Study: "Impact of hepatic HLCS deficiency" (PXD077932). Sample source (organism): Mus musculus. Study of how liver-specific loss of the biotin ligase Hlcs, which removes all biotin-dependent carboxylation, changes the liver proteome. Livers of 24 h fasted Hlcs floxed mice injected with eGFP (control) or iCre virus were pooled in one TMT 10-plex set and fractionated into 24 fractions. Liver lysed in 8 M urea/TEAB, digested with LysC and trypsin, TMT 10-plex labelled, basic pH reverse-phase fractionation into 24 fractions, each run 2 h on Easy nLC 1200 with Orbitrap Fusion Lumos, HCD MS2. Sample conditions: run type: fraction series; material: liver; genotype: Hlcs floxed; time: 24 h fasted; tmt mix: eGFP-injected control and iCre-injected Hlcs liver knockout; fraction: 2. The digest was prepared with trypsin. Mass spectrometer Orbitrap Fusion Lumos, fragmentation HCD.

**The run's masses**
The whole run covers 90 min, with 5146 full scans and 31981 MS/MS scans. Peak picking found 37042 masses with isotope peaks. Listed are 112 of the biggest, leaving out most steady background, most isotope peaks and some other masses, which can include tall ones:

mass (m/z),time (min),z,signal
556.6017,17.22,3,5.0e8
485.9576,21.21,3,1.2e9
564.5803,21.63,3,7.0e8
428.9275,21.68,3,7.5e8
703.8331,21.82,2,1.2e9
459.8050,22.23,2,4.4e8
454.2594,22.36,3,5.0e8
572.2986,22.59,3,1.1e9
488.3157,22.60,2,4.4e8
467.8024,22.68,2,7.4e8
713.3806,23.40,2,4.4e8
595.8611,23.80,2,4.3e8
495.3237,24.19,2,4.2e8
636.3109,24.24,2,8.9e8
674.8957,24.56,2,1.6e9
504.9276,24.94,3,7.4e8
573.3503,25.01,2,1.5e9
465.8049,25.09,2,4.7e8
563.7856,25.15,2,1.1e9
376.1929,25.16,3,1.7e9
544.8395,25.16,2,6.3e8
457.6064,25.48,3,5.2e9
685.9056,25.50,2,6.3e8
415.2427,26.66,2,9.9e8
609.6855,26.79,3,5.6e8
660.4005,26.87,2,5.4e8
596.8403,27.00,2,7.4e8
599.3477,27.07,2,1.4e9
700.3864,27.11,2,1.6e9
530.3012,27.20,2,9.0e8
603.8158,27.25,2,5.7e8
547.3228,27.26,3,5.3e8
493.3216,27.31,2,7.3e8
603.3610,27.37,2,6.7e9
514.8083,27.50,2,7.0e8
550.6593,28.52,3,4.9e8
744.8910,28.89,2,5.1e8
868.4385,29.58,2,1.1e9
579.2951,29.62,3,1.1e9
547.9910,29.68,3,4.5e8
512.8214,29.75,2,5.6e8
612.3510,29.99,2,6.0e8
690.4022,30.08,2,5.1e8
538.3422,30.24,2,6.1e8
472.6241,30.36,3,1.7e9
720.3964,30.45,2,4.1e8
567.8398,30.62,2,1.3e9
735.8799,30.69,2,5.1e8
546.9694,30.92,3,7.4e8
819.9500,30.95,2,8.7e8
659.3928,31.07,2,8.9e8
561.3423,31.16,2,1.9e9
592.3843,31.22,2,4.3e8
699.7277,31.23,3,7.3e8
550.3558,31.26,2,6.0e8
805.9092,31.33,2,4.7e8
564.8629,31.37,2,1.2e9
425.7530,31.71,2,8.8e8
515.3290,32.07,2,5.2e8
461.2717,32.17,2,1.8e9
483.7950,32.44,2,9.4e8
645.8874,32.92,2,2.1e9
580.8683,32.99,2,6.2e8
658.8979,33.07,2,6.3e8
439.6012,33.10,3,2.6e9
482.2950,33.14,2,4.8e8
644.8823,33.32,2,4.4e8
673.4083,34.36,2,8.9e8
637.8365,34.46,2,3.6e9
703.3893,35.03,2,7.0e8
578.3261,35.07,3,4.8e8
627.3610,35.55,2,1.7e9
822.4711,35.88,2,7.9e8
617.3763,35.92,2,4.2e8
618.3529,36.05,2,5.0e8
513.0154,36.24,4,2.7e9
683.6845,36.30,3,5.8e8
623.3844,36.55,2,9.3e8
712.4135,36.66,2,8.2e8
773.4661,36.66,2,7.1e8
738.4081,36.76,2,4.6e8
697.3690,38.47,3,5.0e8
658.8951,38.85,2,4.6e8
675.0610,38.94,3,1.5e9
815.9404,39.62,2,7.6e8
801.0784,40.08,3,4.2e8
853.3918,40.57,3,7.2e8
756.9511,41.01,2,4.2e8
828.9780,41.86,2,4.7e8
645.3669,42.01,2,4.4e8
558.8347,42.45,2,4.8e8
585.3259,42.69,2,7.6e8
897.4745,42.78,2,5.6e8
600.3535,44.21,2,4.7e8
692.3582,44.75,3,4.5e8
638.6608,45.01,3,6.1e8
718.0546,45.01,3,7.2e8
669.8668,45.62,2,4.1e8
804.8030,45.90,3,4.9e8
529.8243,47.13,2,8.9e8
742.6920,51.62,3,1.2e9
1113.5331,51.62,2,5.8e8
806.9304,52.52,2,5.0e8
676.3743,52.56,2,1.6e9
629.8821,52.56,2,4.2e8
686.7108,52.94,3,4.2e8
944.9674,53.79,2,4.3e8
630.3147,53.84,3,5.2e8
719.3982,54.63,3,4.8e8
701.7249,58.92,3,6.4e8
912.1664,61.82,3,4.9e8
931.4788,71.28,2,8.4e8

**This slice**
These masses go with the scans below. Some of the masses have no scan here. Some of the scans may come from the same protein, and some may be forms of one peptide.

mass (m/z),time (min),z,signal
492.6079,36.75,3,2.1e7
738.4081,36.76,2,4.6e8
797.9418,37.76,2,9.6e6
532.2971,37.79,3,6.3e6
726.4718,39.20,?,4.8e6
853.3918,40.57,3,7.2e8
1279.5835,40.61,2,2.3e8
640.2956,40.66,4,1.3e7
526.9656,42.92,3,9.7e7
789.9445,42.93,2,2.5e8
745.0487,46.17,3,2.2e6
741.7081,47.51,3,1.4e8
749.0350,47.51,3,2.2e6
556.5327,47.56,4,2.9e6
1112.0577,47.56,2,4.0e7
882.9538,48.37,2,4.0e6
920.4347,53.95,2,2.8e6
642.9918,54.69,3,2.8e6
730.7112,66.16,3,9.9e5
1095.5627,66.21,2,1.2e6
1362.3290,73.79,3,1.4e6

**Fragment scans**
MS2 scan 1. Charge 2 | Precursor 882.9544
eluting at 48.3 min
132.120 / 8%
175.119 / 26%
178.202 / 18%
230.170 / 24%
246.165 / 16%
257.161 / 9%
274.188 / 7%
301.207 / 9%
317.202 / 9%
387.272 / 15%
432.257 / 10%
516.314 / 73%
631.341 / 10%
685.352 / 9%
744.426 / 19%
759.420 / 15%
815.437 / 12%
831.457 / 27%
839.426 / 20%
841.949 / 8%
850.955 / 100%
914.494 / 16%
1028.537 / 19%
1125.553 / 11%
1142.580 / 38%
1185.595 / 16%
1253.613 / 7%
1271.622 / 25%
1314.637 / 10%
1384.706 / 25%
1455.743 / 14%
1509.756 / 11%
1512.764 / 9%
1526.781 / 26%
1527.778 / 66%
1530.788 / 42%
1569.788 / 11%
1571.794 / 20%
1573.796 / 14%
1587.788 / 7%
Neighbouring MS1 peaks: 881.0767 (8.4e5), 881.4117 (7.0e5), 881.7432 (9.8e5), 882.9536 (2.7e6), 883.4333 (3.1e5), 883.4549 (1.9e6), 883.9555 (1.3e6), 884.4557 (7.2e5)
Proposed sequence: [TMT6plex]-ALENNM[Dioxidation]SLDEIVR
Estimated confidence: 0.85
Source protein: Carbamoyl-phosphate synthase [ammonia], mitochondrial (Cps1, Q8C196)
Explained peaks: 175.119 (y1), 274.188 (y2), 387.272 (y3), 516.314 (y4), 631.341 (y5), 744.426 (y6), 831.457 (y7), 301.207 (b1), 257.161 (y2-NH3), 230.170 (tag ion)

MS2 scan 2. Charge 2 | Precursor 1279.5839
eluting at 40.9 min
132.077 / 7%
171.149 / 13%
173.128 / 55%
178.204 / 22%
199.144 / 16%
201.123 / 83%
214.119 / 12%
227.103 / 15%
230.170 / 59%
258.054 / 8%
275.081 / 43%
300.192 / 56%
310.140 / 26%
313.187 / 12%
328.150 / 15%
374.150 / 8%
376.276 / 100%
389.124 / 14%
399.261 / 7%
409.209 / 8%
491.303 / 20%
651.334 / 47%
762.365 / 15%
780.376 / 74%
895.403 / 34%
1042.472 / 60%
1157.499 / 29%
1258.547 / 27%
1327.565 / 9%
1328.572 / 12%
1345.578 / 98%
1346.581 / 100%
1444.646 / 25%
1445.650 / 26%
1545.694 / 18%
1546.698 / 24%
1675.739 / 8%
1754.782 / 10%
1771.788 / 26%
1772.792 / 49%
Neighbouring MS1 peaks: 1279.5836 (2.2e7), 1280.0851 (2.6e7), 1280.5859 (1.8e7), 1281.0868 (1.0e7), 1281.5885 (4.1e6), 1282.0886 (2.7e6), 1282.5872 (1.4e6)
Proposed sequence: TVVVNC[Carbamidomethyl]NPETVSTDFDEC[Carbamidomethyl]DK[TMT6plex]
Estimated confidence: 0.99
Source protein: Carbamoyl-phosphate synthase [ammonia], mitochondrial (Cps1, Q8C196)
Explained peaks: 376.276 (y1), 491.303 (y2), 651.334 (y3), 780.376 (y4), 895.403 (y5), 1042.472 (y6), 1157.499 (y7), 1258.547 (y8), 1345.578 (y9), 1444.646 (y10), 1545.694 (y11), 1771.788 (y13), 201.123 (b2), 300.192 (b3), 399.261 (b4), 762.365 (y4-H2O), 1327.565 (y9-H2O), 173.128 (a2), 171.149 (int. VV-CO), 199.144 (int. VV), 214.119 (int. VN), 227.103 (int. PE), 275.081 (int. NC[Carbamidomethyl]), 310.140 (int. PET-H2O), 313.187 (int. VVN), 328.150 (int. PET), 374.150 (int. VNC[Carbamidomethyl]), 389.124 (int. NC[Carbamidomethyl]N), 230.170 (tag ion), 1328.572 (y9-H2O 13C), 1346.581 (y9 13C), 1445.650 (y10 13C), 1546.698 (y11 13C), 1772.792 (y13 13C)

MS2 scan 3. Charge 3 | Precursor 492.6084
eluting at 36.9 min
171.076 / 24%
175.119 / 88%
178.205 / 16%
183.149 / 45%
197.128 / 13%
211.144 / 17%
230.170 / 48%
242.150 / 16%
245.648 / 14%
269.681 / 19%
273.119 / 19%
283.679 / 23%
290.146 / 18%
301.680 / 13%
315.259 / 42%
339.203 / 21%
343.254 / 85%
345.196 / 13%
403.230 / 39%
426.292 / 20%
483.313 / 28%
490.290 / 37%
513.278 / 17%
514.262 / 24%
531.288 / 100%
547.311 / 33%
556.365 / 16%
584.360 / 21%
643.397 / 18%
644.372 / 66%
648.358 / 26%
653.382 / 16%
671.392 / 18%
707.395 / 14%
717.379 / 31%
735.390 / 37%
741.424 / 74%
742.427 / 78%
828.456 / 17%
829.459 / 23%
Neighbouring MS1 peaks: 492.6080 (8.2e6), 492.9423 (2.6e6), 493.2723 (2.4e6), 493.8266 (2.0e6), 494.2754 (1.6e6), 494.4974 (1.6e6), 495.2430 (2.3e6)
Proposed sequence: [TMT6plex]-IM[Oxidation]GTSPLQIDR
Estimated confidence: 0.99
Source protein: Carbamoyl-phosphate synthase [ammonia], mitochondrial (Cps1, Q8C196)
Explained peaks: 175.119 (y1), 290.146 (y2), 403.230 (y3), 531.288 (y4), 644.372 (y5), 741.424 (y6), 828.456 (y7), 343.254 (b1), 490.290 (b2), 547.311 (b3), 648.358 (b4), 735.390 (b5), 273.119 (y2-NH3), 513.278 (y4-H2O), 514.262 (y4-NH3), 426.292 (b2-CH4SO), 483.313 (b3-CH4SO), 584.360 (b4-CH4SO), 671.392 (b5-CH4SO), 717.379 (b5-H2O), 315.259 (a1), 707.395 (a5), 183.149 (int. PL-CO), 211.144 (int. PL), 242.150 (int. LQ), 339.203 (int. PLQ), 230.170 (tag ion)

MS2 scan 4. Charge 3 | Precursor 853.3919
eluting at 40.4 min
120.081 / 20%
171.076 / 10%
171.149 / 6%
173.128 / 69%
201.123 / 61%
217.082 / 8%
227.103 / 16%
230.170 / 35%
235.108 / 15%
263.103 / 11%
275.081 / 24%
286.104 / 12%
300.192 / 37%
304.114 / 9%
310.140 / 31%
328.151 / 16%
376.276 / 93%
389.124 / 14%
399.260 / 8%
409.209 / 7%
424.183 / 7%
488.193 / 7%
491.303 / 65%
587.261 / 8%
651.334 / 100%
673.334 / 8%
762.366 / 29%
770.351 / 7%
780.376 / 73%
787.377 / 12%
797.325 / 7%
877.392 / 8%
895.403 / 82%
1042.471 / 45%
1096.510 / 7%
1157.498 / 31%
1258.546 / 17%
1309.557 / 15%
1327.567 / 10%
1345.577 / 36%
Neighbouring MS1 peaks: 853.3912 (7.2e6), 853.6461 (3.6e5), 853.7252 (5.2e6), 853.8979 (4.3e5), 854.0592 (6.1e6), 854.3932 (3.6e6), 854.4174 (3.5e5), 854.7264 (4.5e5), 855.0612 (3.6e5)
The same neutral mass as scan 2, at another charge. Recurring here: scan 2's y2, y3, y4, y5, y6, y7, y8 and y9.
Proposed sequence: TVVVNC[Carbamidomethyl]NPETVSTDFDEC[Carbamidomethyl]DK[TMT6plex]
Estimated confidence: 0.99
Source protein: Carbamoyl-phosphate synthase [ammonia], mitochondrial (Cps1, Q8C196)
Explained peaks: 376.276 (y1), 491.303 (y2), 651.334 (y3), 780.376 (y4), 895.403 (y5), 1042.471 (y6), 1157.498 (y7), 1258.546 (y8), 1345.577 (y9), 201.123 (b2), 300.192 (b3), 399.260 (b4), 673.334 (b6), 787.377 (b7), 762.366 (y4-H2O), 877.392 (y5-H2O), 1327.567 (y9-H2O), 770.351 (b7-NH3), 1096.510 (b10-H2O), 173.128 (a2), 217.082 (int. TD), 227.103 (int. PE), 235.108 (int. DF-CO), 263.103 (int. DF), 275.081 (int. NC[Carbamidomethyl]), 286.104 (int. STD-H2O), 304.114 (int. STD), 310.140 (int. PET-H2O), 328.151 (int. PET), 389.124 (int. NC[Carbamidomethyl]N), 488.193 (int. VNC[Carbamidomethyl]N), 120.081 (imm F), 230.170 (tag ion)

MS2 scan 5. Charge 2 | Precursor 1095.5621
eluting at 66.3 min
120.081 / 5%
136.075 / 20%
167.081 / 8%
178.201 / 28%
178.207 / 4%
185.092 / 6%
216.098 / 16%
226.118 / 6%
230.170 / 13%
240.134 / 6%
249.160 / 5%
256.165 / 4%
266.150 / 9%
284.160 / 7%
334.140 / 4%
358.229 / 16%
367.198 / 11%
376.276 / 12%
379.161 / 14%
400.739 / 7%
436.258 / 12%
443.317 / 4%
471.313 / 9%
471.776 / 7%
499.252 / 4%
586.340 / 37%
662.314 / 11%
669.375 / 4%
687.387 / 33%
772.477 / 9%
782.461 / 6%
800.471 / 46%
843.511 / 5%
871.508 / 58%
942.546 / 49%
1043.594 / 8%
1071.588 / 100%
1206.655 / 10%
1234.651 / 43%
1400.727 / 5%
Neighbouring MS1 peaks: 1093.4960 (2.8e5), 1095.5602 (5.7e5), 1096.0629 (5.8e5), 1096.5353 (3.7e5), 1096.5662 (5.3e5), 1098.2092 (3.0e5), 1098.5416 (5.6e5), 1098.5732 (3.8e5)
Proposed sequence: [TMT6plex]-QIDTLAAEYPSVTNYLY
Estimated confidence: 0.99
Source protein: Carbamoyl-phosphate synthase [ammonia], mitochondrial (Cps1, Q8C196)
Explained peaks: 358.229 (b1), 471.313 (b2), 586.340 (b3), 687.387 (b4), 800.471 (b5), 871.508 (b6), 942.546 (b7), 1071.588 (b8), 1234.651 (b9), 669.375 (b4-H2O), 782.461 (b5-H2O), 1400.727 (b11-H2O), 443.317 (a2), 772.477 (a5), 843.511 (a6), 1043.594 (a8), 1206.655 (a9), 167.081 (int. PS-H2O), 185.092 (int. PS), 216.098 (int. TN), 256.165 (int. LAA), 266.150 (int. PSV-H2O), 284.160 (int. PSV), 379.161 (int. TNY), 499.252 (int. PSVTN), 662.314 (int. PSVTNY), 136.075 (imm Y), 230.170 (tag ion)

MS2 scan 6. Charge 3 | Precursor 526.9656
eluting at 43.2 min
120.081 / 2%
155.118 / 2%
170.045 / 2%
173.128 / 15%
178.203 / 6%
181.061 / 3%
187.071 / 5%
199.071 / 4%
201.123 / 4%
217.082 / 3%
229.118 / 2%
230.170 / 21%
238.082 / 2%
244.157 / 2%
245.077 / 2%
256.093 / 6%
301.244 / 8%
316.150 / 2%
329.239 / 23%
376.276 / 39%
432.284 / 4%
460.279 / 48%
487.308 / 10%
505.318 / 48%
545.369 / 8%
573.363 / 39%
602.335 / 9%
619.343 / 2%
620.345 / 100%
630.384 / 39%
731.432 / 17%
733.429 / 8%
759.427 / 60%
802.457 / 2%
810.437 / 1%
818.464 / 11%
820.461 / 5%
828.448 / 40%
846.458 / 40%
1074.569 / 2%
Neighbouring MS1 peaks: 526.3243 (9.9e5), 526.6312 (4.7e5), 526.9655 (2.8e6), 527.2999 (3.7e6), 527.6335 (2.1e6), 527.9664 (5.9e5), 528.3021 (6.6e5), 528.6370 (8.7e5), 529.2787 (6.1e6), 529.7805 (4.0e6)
Proposed sequence: [TMT6plex]-VMIGESIDEK[TMT6plex]
Estimated confidence: 0.99
Source protein: Carbamoyl-phosphate synthase [ammonia], mitochondrial (Cps1, Q8C196)
Explained peaks: 376.276 (y1), 505.318 (y2), 620.345 (y3), 733.429 (y4), 820.461 (y5), 329.239 (b1), 460.279 (b2), 573.363 (b3), 630.384 (b4), 759.427 (b5), 846.458 (b6), 1074.569 (b8), 487.308 (y2-H2O), 244.157 (y2-H2O(2+)), 602.335 (y3-H2O), 802.457 (y5-H2O), 828.448 (b6-H2O), 301.244 (a1), 432.284 (a2), 545.369 (a3), 731.432 (a5), 818.464 (a6), 173.128 (int. SI-CO), 187.071 (int. GE), 199.071 (int. ES-H2O), 201.123 (int. SI), 217.082 (int. ES), 229.118 (int. ID), 245.077 (int. DE), 316.150 (int. SID), 230.170 (tag ion)

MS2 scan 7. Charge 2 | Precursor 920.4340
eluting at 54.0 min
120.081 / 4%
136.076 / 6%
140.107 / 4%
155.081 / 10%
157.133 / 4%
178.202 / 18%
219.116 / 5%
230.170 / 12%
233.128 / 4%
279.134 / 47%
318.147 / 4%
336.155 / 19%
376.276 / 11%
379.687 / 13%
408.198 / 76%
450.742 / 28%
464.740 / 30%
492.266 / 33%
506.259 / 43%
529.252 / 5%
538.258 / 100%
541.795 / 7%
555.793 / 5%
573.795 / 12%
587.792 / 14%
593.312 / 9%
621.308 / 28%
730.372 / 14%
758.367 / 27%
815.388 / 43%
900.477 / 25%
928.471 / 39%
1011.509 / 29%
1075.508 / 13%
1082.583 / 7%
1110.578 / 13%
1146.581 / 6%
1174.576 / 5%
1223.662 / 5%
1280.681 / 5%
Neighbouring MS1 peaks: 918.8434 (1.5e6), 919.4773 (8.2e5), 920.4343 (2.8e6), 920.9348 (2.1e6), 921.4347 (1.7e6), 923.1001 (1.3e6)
Proposed sequence: [TMT6plex]-FDEHGIM[Oxidation]VLGC[Carbamidomethyl]GPY
Estimated confidence: 0.99
Source protein: Carbamoyl-phosphate synthase [ammonia], mitochondrial (Cps1, Q8C196)
Explained peaks: 279.134 (y2), 336.155 (y3), 492.266 (b2), 621.308 (b3), 758.367 (b4), 815.388 (b5), 928.471 (b6), 1075.508 (b7), 538.258 (b7(2+)), 1174.576 (b8), 587.792 (b8(2+)), 318.147 (y3-H2O), 1011.509 (b7-CH4SO), 529.252 (b7-H2O(2+)), 1110.578 (b8-CH4SO), 1223.662 (b9-CH4SO), 1280.681 (b10-CH4SO), 593.312 (a3), 730.372 (a4), 900.477 (a6), 1146.581 (a8), 155.081 (int. GP), 120.081 (imm F), 136.076 (imm Y), 230.170 (tag ion)

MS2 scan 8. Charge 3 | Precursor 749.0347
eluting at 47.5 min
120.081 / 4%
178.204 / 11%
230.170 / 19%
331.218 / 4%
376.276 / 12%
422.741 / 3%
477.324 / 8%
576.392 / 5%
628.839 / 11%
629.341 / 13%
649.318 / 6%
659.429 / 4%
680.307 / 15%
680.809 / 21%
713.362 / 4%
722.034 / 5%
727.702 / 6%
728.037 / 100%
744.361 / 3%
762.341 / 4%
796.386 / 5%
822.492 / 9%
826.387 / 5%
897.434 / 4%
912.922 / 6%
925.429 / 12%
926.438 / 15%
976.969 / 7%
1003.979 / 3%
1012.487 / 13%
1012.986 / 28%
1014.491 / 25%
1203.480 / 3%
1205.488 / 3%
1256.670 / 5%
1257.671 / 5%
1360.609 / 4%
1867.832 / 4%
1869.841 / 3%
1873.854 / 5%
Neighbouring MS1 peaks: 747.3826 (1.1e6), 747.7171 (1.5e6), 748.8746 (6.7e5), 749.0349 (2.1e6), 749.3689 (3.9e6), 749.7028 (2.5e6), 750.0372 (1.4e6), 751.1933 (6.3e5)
Proposed sequence: [TMT6plex]-TSAC[Carbamidomethyl]FEPSLDYM[Oxidation]VTK[TMT6plex] with a sodium ion in place of a proton (+21.982 Da); the site is not settled
Estimated confidence: 0.40
Source protein: Carbamoyl-phosphate synthase [ammonia], mitochondrial (Cps1, Q8C196), if the peptide is right
Explained peaks: 376.276 (y1), 477.324 (y2), 576.392 (y3), 331.218 (b1), 649.318 (b4), 796.386 (b5), 925.429 (b6), 659.429 (y4-CH4SO), 822.492 (y5-CH4SO), 1256.670 (y9-CH4SO), 897.434 (a6), 727.702 (p-CH4SO(3+)), 120.081 (imm F), 230.170 (tag ion), 1257.671 (y9-CH4SO 13C)

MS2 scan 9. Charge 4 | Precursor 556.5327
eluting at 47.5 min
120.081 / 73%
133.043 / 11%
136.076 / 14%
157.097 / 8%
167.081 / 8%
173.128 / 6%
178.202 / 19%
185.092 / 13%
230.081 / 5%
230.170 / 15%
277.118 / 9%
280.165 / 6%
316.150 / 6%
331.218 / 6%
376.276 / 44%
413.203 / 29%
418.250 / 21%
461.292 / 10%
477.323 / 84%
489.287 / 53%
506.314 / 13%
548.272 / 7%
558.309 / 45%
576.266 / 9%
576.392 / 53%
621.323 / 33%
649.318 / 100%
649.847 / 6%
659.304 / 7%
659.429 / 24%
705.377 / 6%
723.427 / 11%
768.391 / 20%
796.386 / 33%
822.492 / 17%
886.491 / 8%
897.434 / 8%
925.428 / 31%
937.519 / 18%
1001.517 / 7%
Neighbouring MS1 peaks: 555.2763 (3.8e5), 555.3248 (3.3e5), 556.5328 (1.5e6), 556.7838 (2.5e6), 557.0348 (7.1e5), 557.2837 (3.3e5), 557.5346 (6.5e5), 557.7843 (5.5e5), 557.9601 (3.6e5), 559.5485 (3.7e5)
Proposed sequence: [TMT6plex]-TSAC[Carbamidomethyl]FEPSLDYM[Oxidation]VTK[TMT6plex]
Estimated confidence: 0.99
Source protein: Carbamoyl-phosphate synthase [ammonia], mitochondrial (Cps1, Q8C196)
Explained peaks: 376.276 (y1), 477.323 (y2), 576.392 (y3), 723.427 (y4), 886.491 (y5), 1001.517 (y6), 649.847 (y9(2+)), 331.218 (b1), 418.250 (b2), 489.287 (b3), 649.318 (b4), 796.386 (b5), 925.428 (b6), 659.429 (y4-CH4SO), 822.492 (y5-CH4SO), 937.519 (y6-CH4SO), 461.292 (a3), 621.323 (a4), 768.391 (a5), 897.434 (a6), 157.097 (int. PS-CO), 167.081 (int. PS-H2O), 185.092 (int. PS), 277.118 (int. FE), 316.150 (int. SLD), 413.203 (int. PSLD), 576.266 (int. PSLDY), 120.081 (imm F), 133.043 (imm C(cam)), 136.076 (imm Y), 230.170 (tag ion)

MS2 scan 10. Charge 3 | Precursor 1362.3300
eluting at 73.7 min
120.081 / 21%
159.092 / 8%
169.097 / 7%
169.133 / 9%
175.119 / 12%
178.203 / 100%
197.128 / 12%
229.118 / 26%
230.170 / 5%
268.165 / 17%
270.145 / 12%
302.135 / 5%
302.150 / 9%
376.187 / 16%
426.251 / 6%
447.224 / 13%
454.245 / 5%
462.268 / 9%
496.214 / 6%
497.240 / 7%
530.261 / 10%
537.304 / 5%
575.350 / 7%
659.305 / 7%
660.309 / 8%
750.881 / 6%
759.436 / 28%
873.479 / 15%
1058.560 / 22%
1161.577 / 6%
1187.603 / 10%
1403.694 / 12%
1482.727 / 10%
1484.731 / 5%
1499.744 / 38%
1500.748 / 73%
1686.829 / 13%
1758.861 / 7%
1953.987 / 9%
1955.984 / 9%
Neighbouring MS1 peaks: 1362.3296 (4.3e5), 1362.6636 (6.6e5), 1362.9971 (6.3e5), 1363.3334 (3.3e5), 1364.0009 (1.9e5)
Proposed sequence: [TMT6plex]-FATEATSDWLNANNVPATPVAWPSQEGQNPSLSSIR
Estimated confidence: 0.60
Source protein: Carbamoyl-phosphate synthase [ammonia], mitochondrial (Cps1, Q8C196), if the peptide is right
Explained peaks: 175.119 (y1), 462.268 (y4), 575.350 (y5), 759.436 (y7), 873.479 (y8), 1058.560 (y10), 1187.603 (y11), 1499.744 (y14), 1482.727 (y14-NH3), 268.165 (int. VPA), 270.145 (int. PAT), 302.135 (int. ATE), 454.245 (int. PVAW), 537.304 (int. PATPVA), 120.081 (imm F), 159.092 (imm W), 230.170 (tag ion)

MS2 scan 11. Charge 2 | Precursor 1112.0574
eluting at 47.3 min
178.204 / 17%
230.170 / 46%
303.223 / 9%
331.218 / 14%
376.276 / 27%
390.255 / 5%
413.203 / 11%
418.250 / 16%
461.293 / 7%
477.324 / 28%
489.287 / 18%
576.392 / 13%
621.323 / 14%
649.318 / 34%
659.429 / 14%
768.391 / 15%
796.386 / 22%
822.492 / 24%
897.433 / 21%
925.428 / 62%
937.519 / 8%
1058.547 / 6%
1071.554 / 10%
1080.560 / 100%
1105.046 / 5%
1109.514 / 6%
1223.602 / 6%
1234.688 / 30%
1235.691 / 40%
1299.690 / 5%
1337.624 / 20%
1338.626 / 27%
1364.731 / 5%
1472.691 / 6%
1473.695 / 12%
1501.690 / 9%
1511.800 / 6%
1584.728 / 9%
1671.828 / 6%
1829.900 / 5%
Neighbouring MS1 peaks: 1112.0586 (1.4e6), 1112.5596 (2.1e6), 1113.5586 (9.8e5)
Same neutral mass as scan 9, at another charge and at about the same time. Recurring here: that scan's b2, b3, b4, b5, b6, y1, y2 and y3.
Proposed sequence: [TMT6plex]-TSAC[Carbamidomethyl]FEPSLDYM[Oxidation]VTK[TMT6plex]
Estimated confidence: 0.99
Source protein: Carbamoyl-phosphate synthase [ammonia], mitochondrial (Cps1, Q8C196)
Explained peaks: 376.276 (y1), 477.324 (y2), 576.392 (y3), 331.218 (b1), 418.250 (b2), 489.287 (b3), 649.318 (b4), 796.386 (b5), 925.428 (b6), 1109.514 (b8), 1337.624 (b10), 659.429 (y4-CH4SO), 822.492 (y5-CH4SO), 937.519 (y6-CH4SO), 1234.688 (y9-CH4SO), 303.223 (a1), 390.255 (a2), 461.293 (a3), 621.323 (a4), 768.391 (a5), 897.433 (a6), 413.203 (int. PSLD), 230.170 (tag ion), 1235.691 (y9-CH4SO 13C), 1338.626 (b10 13C)

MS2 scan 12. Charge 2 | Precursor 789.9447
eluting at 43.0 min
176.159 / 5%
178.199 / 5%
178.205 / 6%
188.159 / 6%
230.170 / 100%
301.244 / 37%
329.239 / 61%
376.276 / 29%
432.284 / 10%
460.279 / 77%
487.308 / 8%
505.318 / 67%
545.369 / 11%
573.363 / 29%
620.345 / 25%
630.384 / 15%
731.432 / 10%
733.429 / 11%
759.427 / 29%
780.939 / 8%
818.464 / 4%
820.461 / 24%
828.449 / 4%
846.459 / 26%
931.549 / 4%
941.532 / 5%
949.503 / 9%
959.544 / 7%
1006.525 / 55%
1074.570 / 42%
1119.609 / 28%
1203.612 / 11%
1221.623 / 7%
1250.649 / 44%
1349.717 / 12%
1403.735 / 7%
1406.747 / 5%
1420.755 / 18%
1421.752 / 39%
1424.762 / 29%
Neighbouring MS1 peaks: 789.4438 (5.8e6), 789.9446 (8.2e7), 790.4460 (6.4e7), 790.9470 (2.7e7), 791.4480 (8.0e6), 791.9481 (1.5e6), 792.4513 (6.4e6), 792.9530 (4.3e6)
The same neutral mass as scan 6, at another charge and at about the same time. The peaks in common include that scan's b5, b6, b8, y1, y2, y3, y4 and y5.
Proposed sequence: [TMT6plex]-VMIGESIDEK[TMT6plex]
Estimated confidence: 0.99
Source protein: Carbamoyl-phosphate synthase [ammonia], mitochondrial (Cps1, Q8C196)
Explained peaks: 376.276 (y1), 505.318 (y2), 620.345 (y3), 733.429 (y4), 820.461 (y5), 949.503 (y6), 1006.525 (y7), 1119.609 (y8), 1250.649 (y9), 329.239 (b1), 460.279 (b2), 573.363 (b3), 630.384 (b4), 759.427 (b5), 846.459 (b6), 959.544 (b7), 1074.570 (b8), 1203.612 (b9), 487.308 (y2-H2O), 828.449 (b6-H2O), 941.532 (b7-H2O), 301.244 (a1), 432.284 (a2), 545.369 (a3), 731.432 (a5), 818.464 (a6), 931.549 (a7), 780.939 (p-H2O(2+)), 230.170 (tag ion)

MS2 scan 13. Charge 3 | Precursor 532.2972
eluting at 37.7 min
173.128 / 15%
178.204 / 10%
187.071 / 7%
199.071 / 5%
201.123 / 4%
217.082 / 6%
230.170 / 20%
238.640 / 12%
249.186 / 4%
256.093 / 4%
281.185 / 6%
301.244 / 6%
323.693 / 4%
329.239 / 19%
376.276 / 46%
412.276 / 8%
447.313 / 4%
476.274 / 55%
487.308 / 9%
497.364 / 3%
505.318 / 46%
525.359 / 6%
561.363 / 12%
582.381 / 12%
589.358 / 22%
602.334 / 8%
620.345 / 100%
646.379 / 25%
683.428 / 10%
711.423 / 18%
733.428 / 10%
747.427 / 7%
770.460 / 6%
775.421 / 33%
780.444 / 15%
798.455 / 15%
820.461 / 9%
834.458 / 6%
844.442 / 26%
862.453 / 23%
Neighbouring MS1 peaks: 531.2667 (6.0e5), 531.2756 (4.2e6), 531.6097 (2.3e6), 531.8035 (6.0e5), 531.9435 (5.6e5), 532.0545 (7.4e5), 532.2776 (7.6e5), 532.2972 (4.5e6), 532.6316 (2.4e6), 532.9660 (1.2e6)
Against scan 6, this peptide measures about 15.99 Da heavier. Shared peaks include scan 6's b1, y1, y2, y3, y4 and y5. Shifted by that mass: scan 6's b2 to 476.274, b3 to 589.358, b4 to 646.379, b5 to 775.421, b6 to 862.453.
Proposed sequence: [TMT6plex]-VM[Oxidation]IGESIDEK[TMT6plex]
Estimated confidence: 0.99
Source protein: Carbamoyl-phosphate synthase [ammonia], mitochondrial (Cps1, Q8C196)
Explained peaks: 376.276 (y1), 505.318 (y2), 620.345 (y3), 733.428 (y4), 820.461 (y5), 329.239 (b1), 476.274 (b2), 589.358 (b3), 646.379 (b4), 775.421 (b5), 862.453 (b6), 487.308 (y2-H2O), 602.334 (y3-H2O), 412.276 (b2-CH4SO), 525.359 (b3-CH4SO), 582.381 (b4-CH4SO), 711.423 (b5-CH4SO), 798.455 (b6-CH4SO), 844.442 (b6-H2O), 301.244 (a1), 561.363 (a3), 747.427 (a5), 834.458 (a6), 173.128 (int. SI-CO), 187.071 (int. GE), 199.071 (int. ES-H2O), 201.123 (int. SI), 217.082 (int. ES), 230.170 (tag ion)

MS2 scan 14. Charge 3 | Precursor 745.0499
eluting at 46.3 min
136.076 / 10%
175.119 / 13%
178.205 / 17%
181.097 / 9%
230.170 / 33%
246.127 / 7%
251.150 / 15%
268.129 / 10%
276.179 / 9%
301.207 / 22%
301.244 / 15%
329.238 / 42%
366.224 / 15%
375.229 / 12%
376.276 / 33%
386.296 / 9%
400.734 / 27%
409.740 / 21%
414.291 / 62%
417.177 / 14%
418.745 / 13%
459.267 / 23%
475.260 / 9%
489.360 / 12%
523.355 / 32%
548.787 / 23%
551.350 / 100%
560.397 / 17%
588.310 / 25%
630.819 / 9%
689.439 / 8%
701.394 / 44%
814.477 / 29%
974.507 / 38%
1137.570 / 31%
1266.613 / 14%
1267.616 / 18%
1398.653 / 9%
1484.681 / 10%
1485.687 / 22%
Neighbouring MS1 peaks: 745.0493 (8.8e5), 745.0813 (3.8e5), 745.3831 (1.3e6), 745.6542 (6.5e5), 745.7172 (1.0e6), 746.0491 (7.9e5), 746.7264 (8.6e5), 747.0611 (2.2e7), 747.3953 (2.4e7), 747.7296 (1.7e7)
Proposed sequence: [TMT6plex]-ALHPTSMEYC[Carbamidomethyl]IIEVNAR
Estimated confidence: 0.99
Source protein: Carbamoyl-phosphate synthase [ammonia], mitochondrial (Cps1, Q8C196)
Explained peaks: 175.119 (y1), 459.267 (y4), 588.310 (y5), 701.394 (y6), 814.477 (y7), 974.507 (y8), 1137.570 (y9), 1266.613 (y10), 1484.681 (y12), 301.207 (b1), 414.291 (b2), 551.350 (b3), 276.179 (b3(2+)), 375.229 (b5(2+)), 418.745 (b6(2+)), 548.787 (b8(2+)), 366.224 (b5-H2O(2+)), 409.740 (b6-H2O(2+)), 475.260 (b7-H2O(2+)), 386.296 (a2), 523.355 (a3), 251.150 (int. LH), 417.177 (int. PTSM), 136.076 (imm Y), 230.170 (tag ion), 1267.616 (y10 13C)

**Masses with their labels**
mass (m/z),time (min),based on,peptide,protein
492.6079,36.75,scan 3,[TMT6plex]-IM[Oxidation]GTSPLQIDR,Cps1
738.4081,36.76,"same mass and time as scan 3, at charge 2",[TMT6plex]-IM[Oxidation]GTSPLQIDR,Cps1
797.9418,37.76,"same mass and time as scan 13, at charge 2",[TMT6plex]-VM[Oxidation]IGESIDEK[TMT6plex],Cps1
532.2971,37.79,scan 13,[TMT6plex]-VM[Oxidation]IGESIDEK[TMT6plex],Cps1
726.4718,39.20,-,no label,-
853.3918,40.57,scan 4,TVVVNC[Carbamidomethyl]NPETVSTDFDEC[Carbamidomethyl]DK[TMT6plex],Cps1
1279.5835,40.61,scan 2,TVVVNC[Carbamidomethyl]NPETVSTDFDEC[Carbamidomethyl]DK[TMT6plex],Cps1
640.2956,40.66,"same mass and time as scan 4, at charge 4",TVVVNC[Carbamidomethyl]NPETVSTDFDEC[Carbamidomethyl]DK[TMT6plex],Cps1
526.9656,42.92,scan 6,[TMT6plex]-VMIGESIDEK[TMT6plex],Cps1
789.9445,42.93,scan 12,[TMT6plex]-VMIGESIDEK[TMT6plex],Cps1
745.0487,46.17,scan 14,[TMT6plex]-ALHPTSMEYC[Carbamidomethyl]IIEVNAR,Cps1
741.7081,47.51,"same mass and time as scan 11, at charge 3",[TMT6plex]-TSAC[Carbamidomethyl]FEPSLDYM[Oxidation]VTK[TMT6plex],Cps1
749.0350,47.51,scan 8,"[TMT6plex]-TSAC[Carbamidomethyl]FEPSLDYM[Oxidation]VTK[TMT6plex], carrying a sodium ion in place of a proton (+21.982 Da) at an undetermined site (only a guess)","Cps1, if the peptide is right"
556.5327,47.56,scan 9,[TMT6plex]-TSAC[Carbamidomethyl]FEPSLDYM[Oxidation]VTK[TMT6plex],Cps1
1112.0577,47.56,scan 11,[TMT6plex]-TSAC[Carbamidomethyl]FEPSLDYM[Oxidation]VTK[TMT6plex],Cps1
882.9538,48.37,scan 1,[TMT6plex]-ALENNM[Dioxidation]SLDEIVR,Cps1
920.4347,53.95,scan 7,[TMT6plex]-FDEHGIM[Oxidation]VLGC[Carbamidomethyl]GPY,Cps1
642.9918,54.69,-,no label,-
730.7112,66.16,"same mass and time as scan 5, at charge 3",[TMT6plex]-QIDTLAAEYPSVTNYLY,Cps1
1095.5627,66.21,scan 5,[TMT6plex]-QIDTLAAEYPSVTNYLY,Cps1
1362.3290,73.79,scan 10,[TMT6plex]-FATEATSDWLNANNVPATPVAWPSQEGQNPSLSSIR (uncertain),"Cps1, if the peptide is right"

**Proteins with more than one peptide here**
- Scans 1, 2, 3, 4, 5, 6, 7, 9, 11, 12, 13 and 14: 8 peptides of Carbamoyl-phosphate synthase [ammonia], mitochondrial (Cps1, Q8C196). These scans cover residues 702-718, 758-772, 857-869, 943-959, 971-984, 1010-1029, 1075-1085 and 1282-1291 of its 1500 residues. Scans 8 and 10 may belong here too.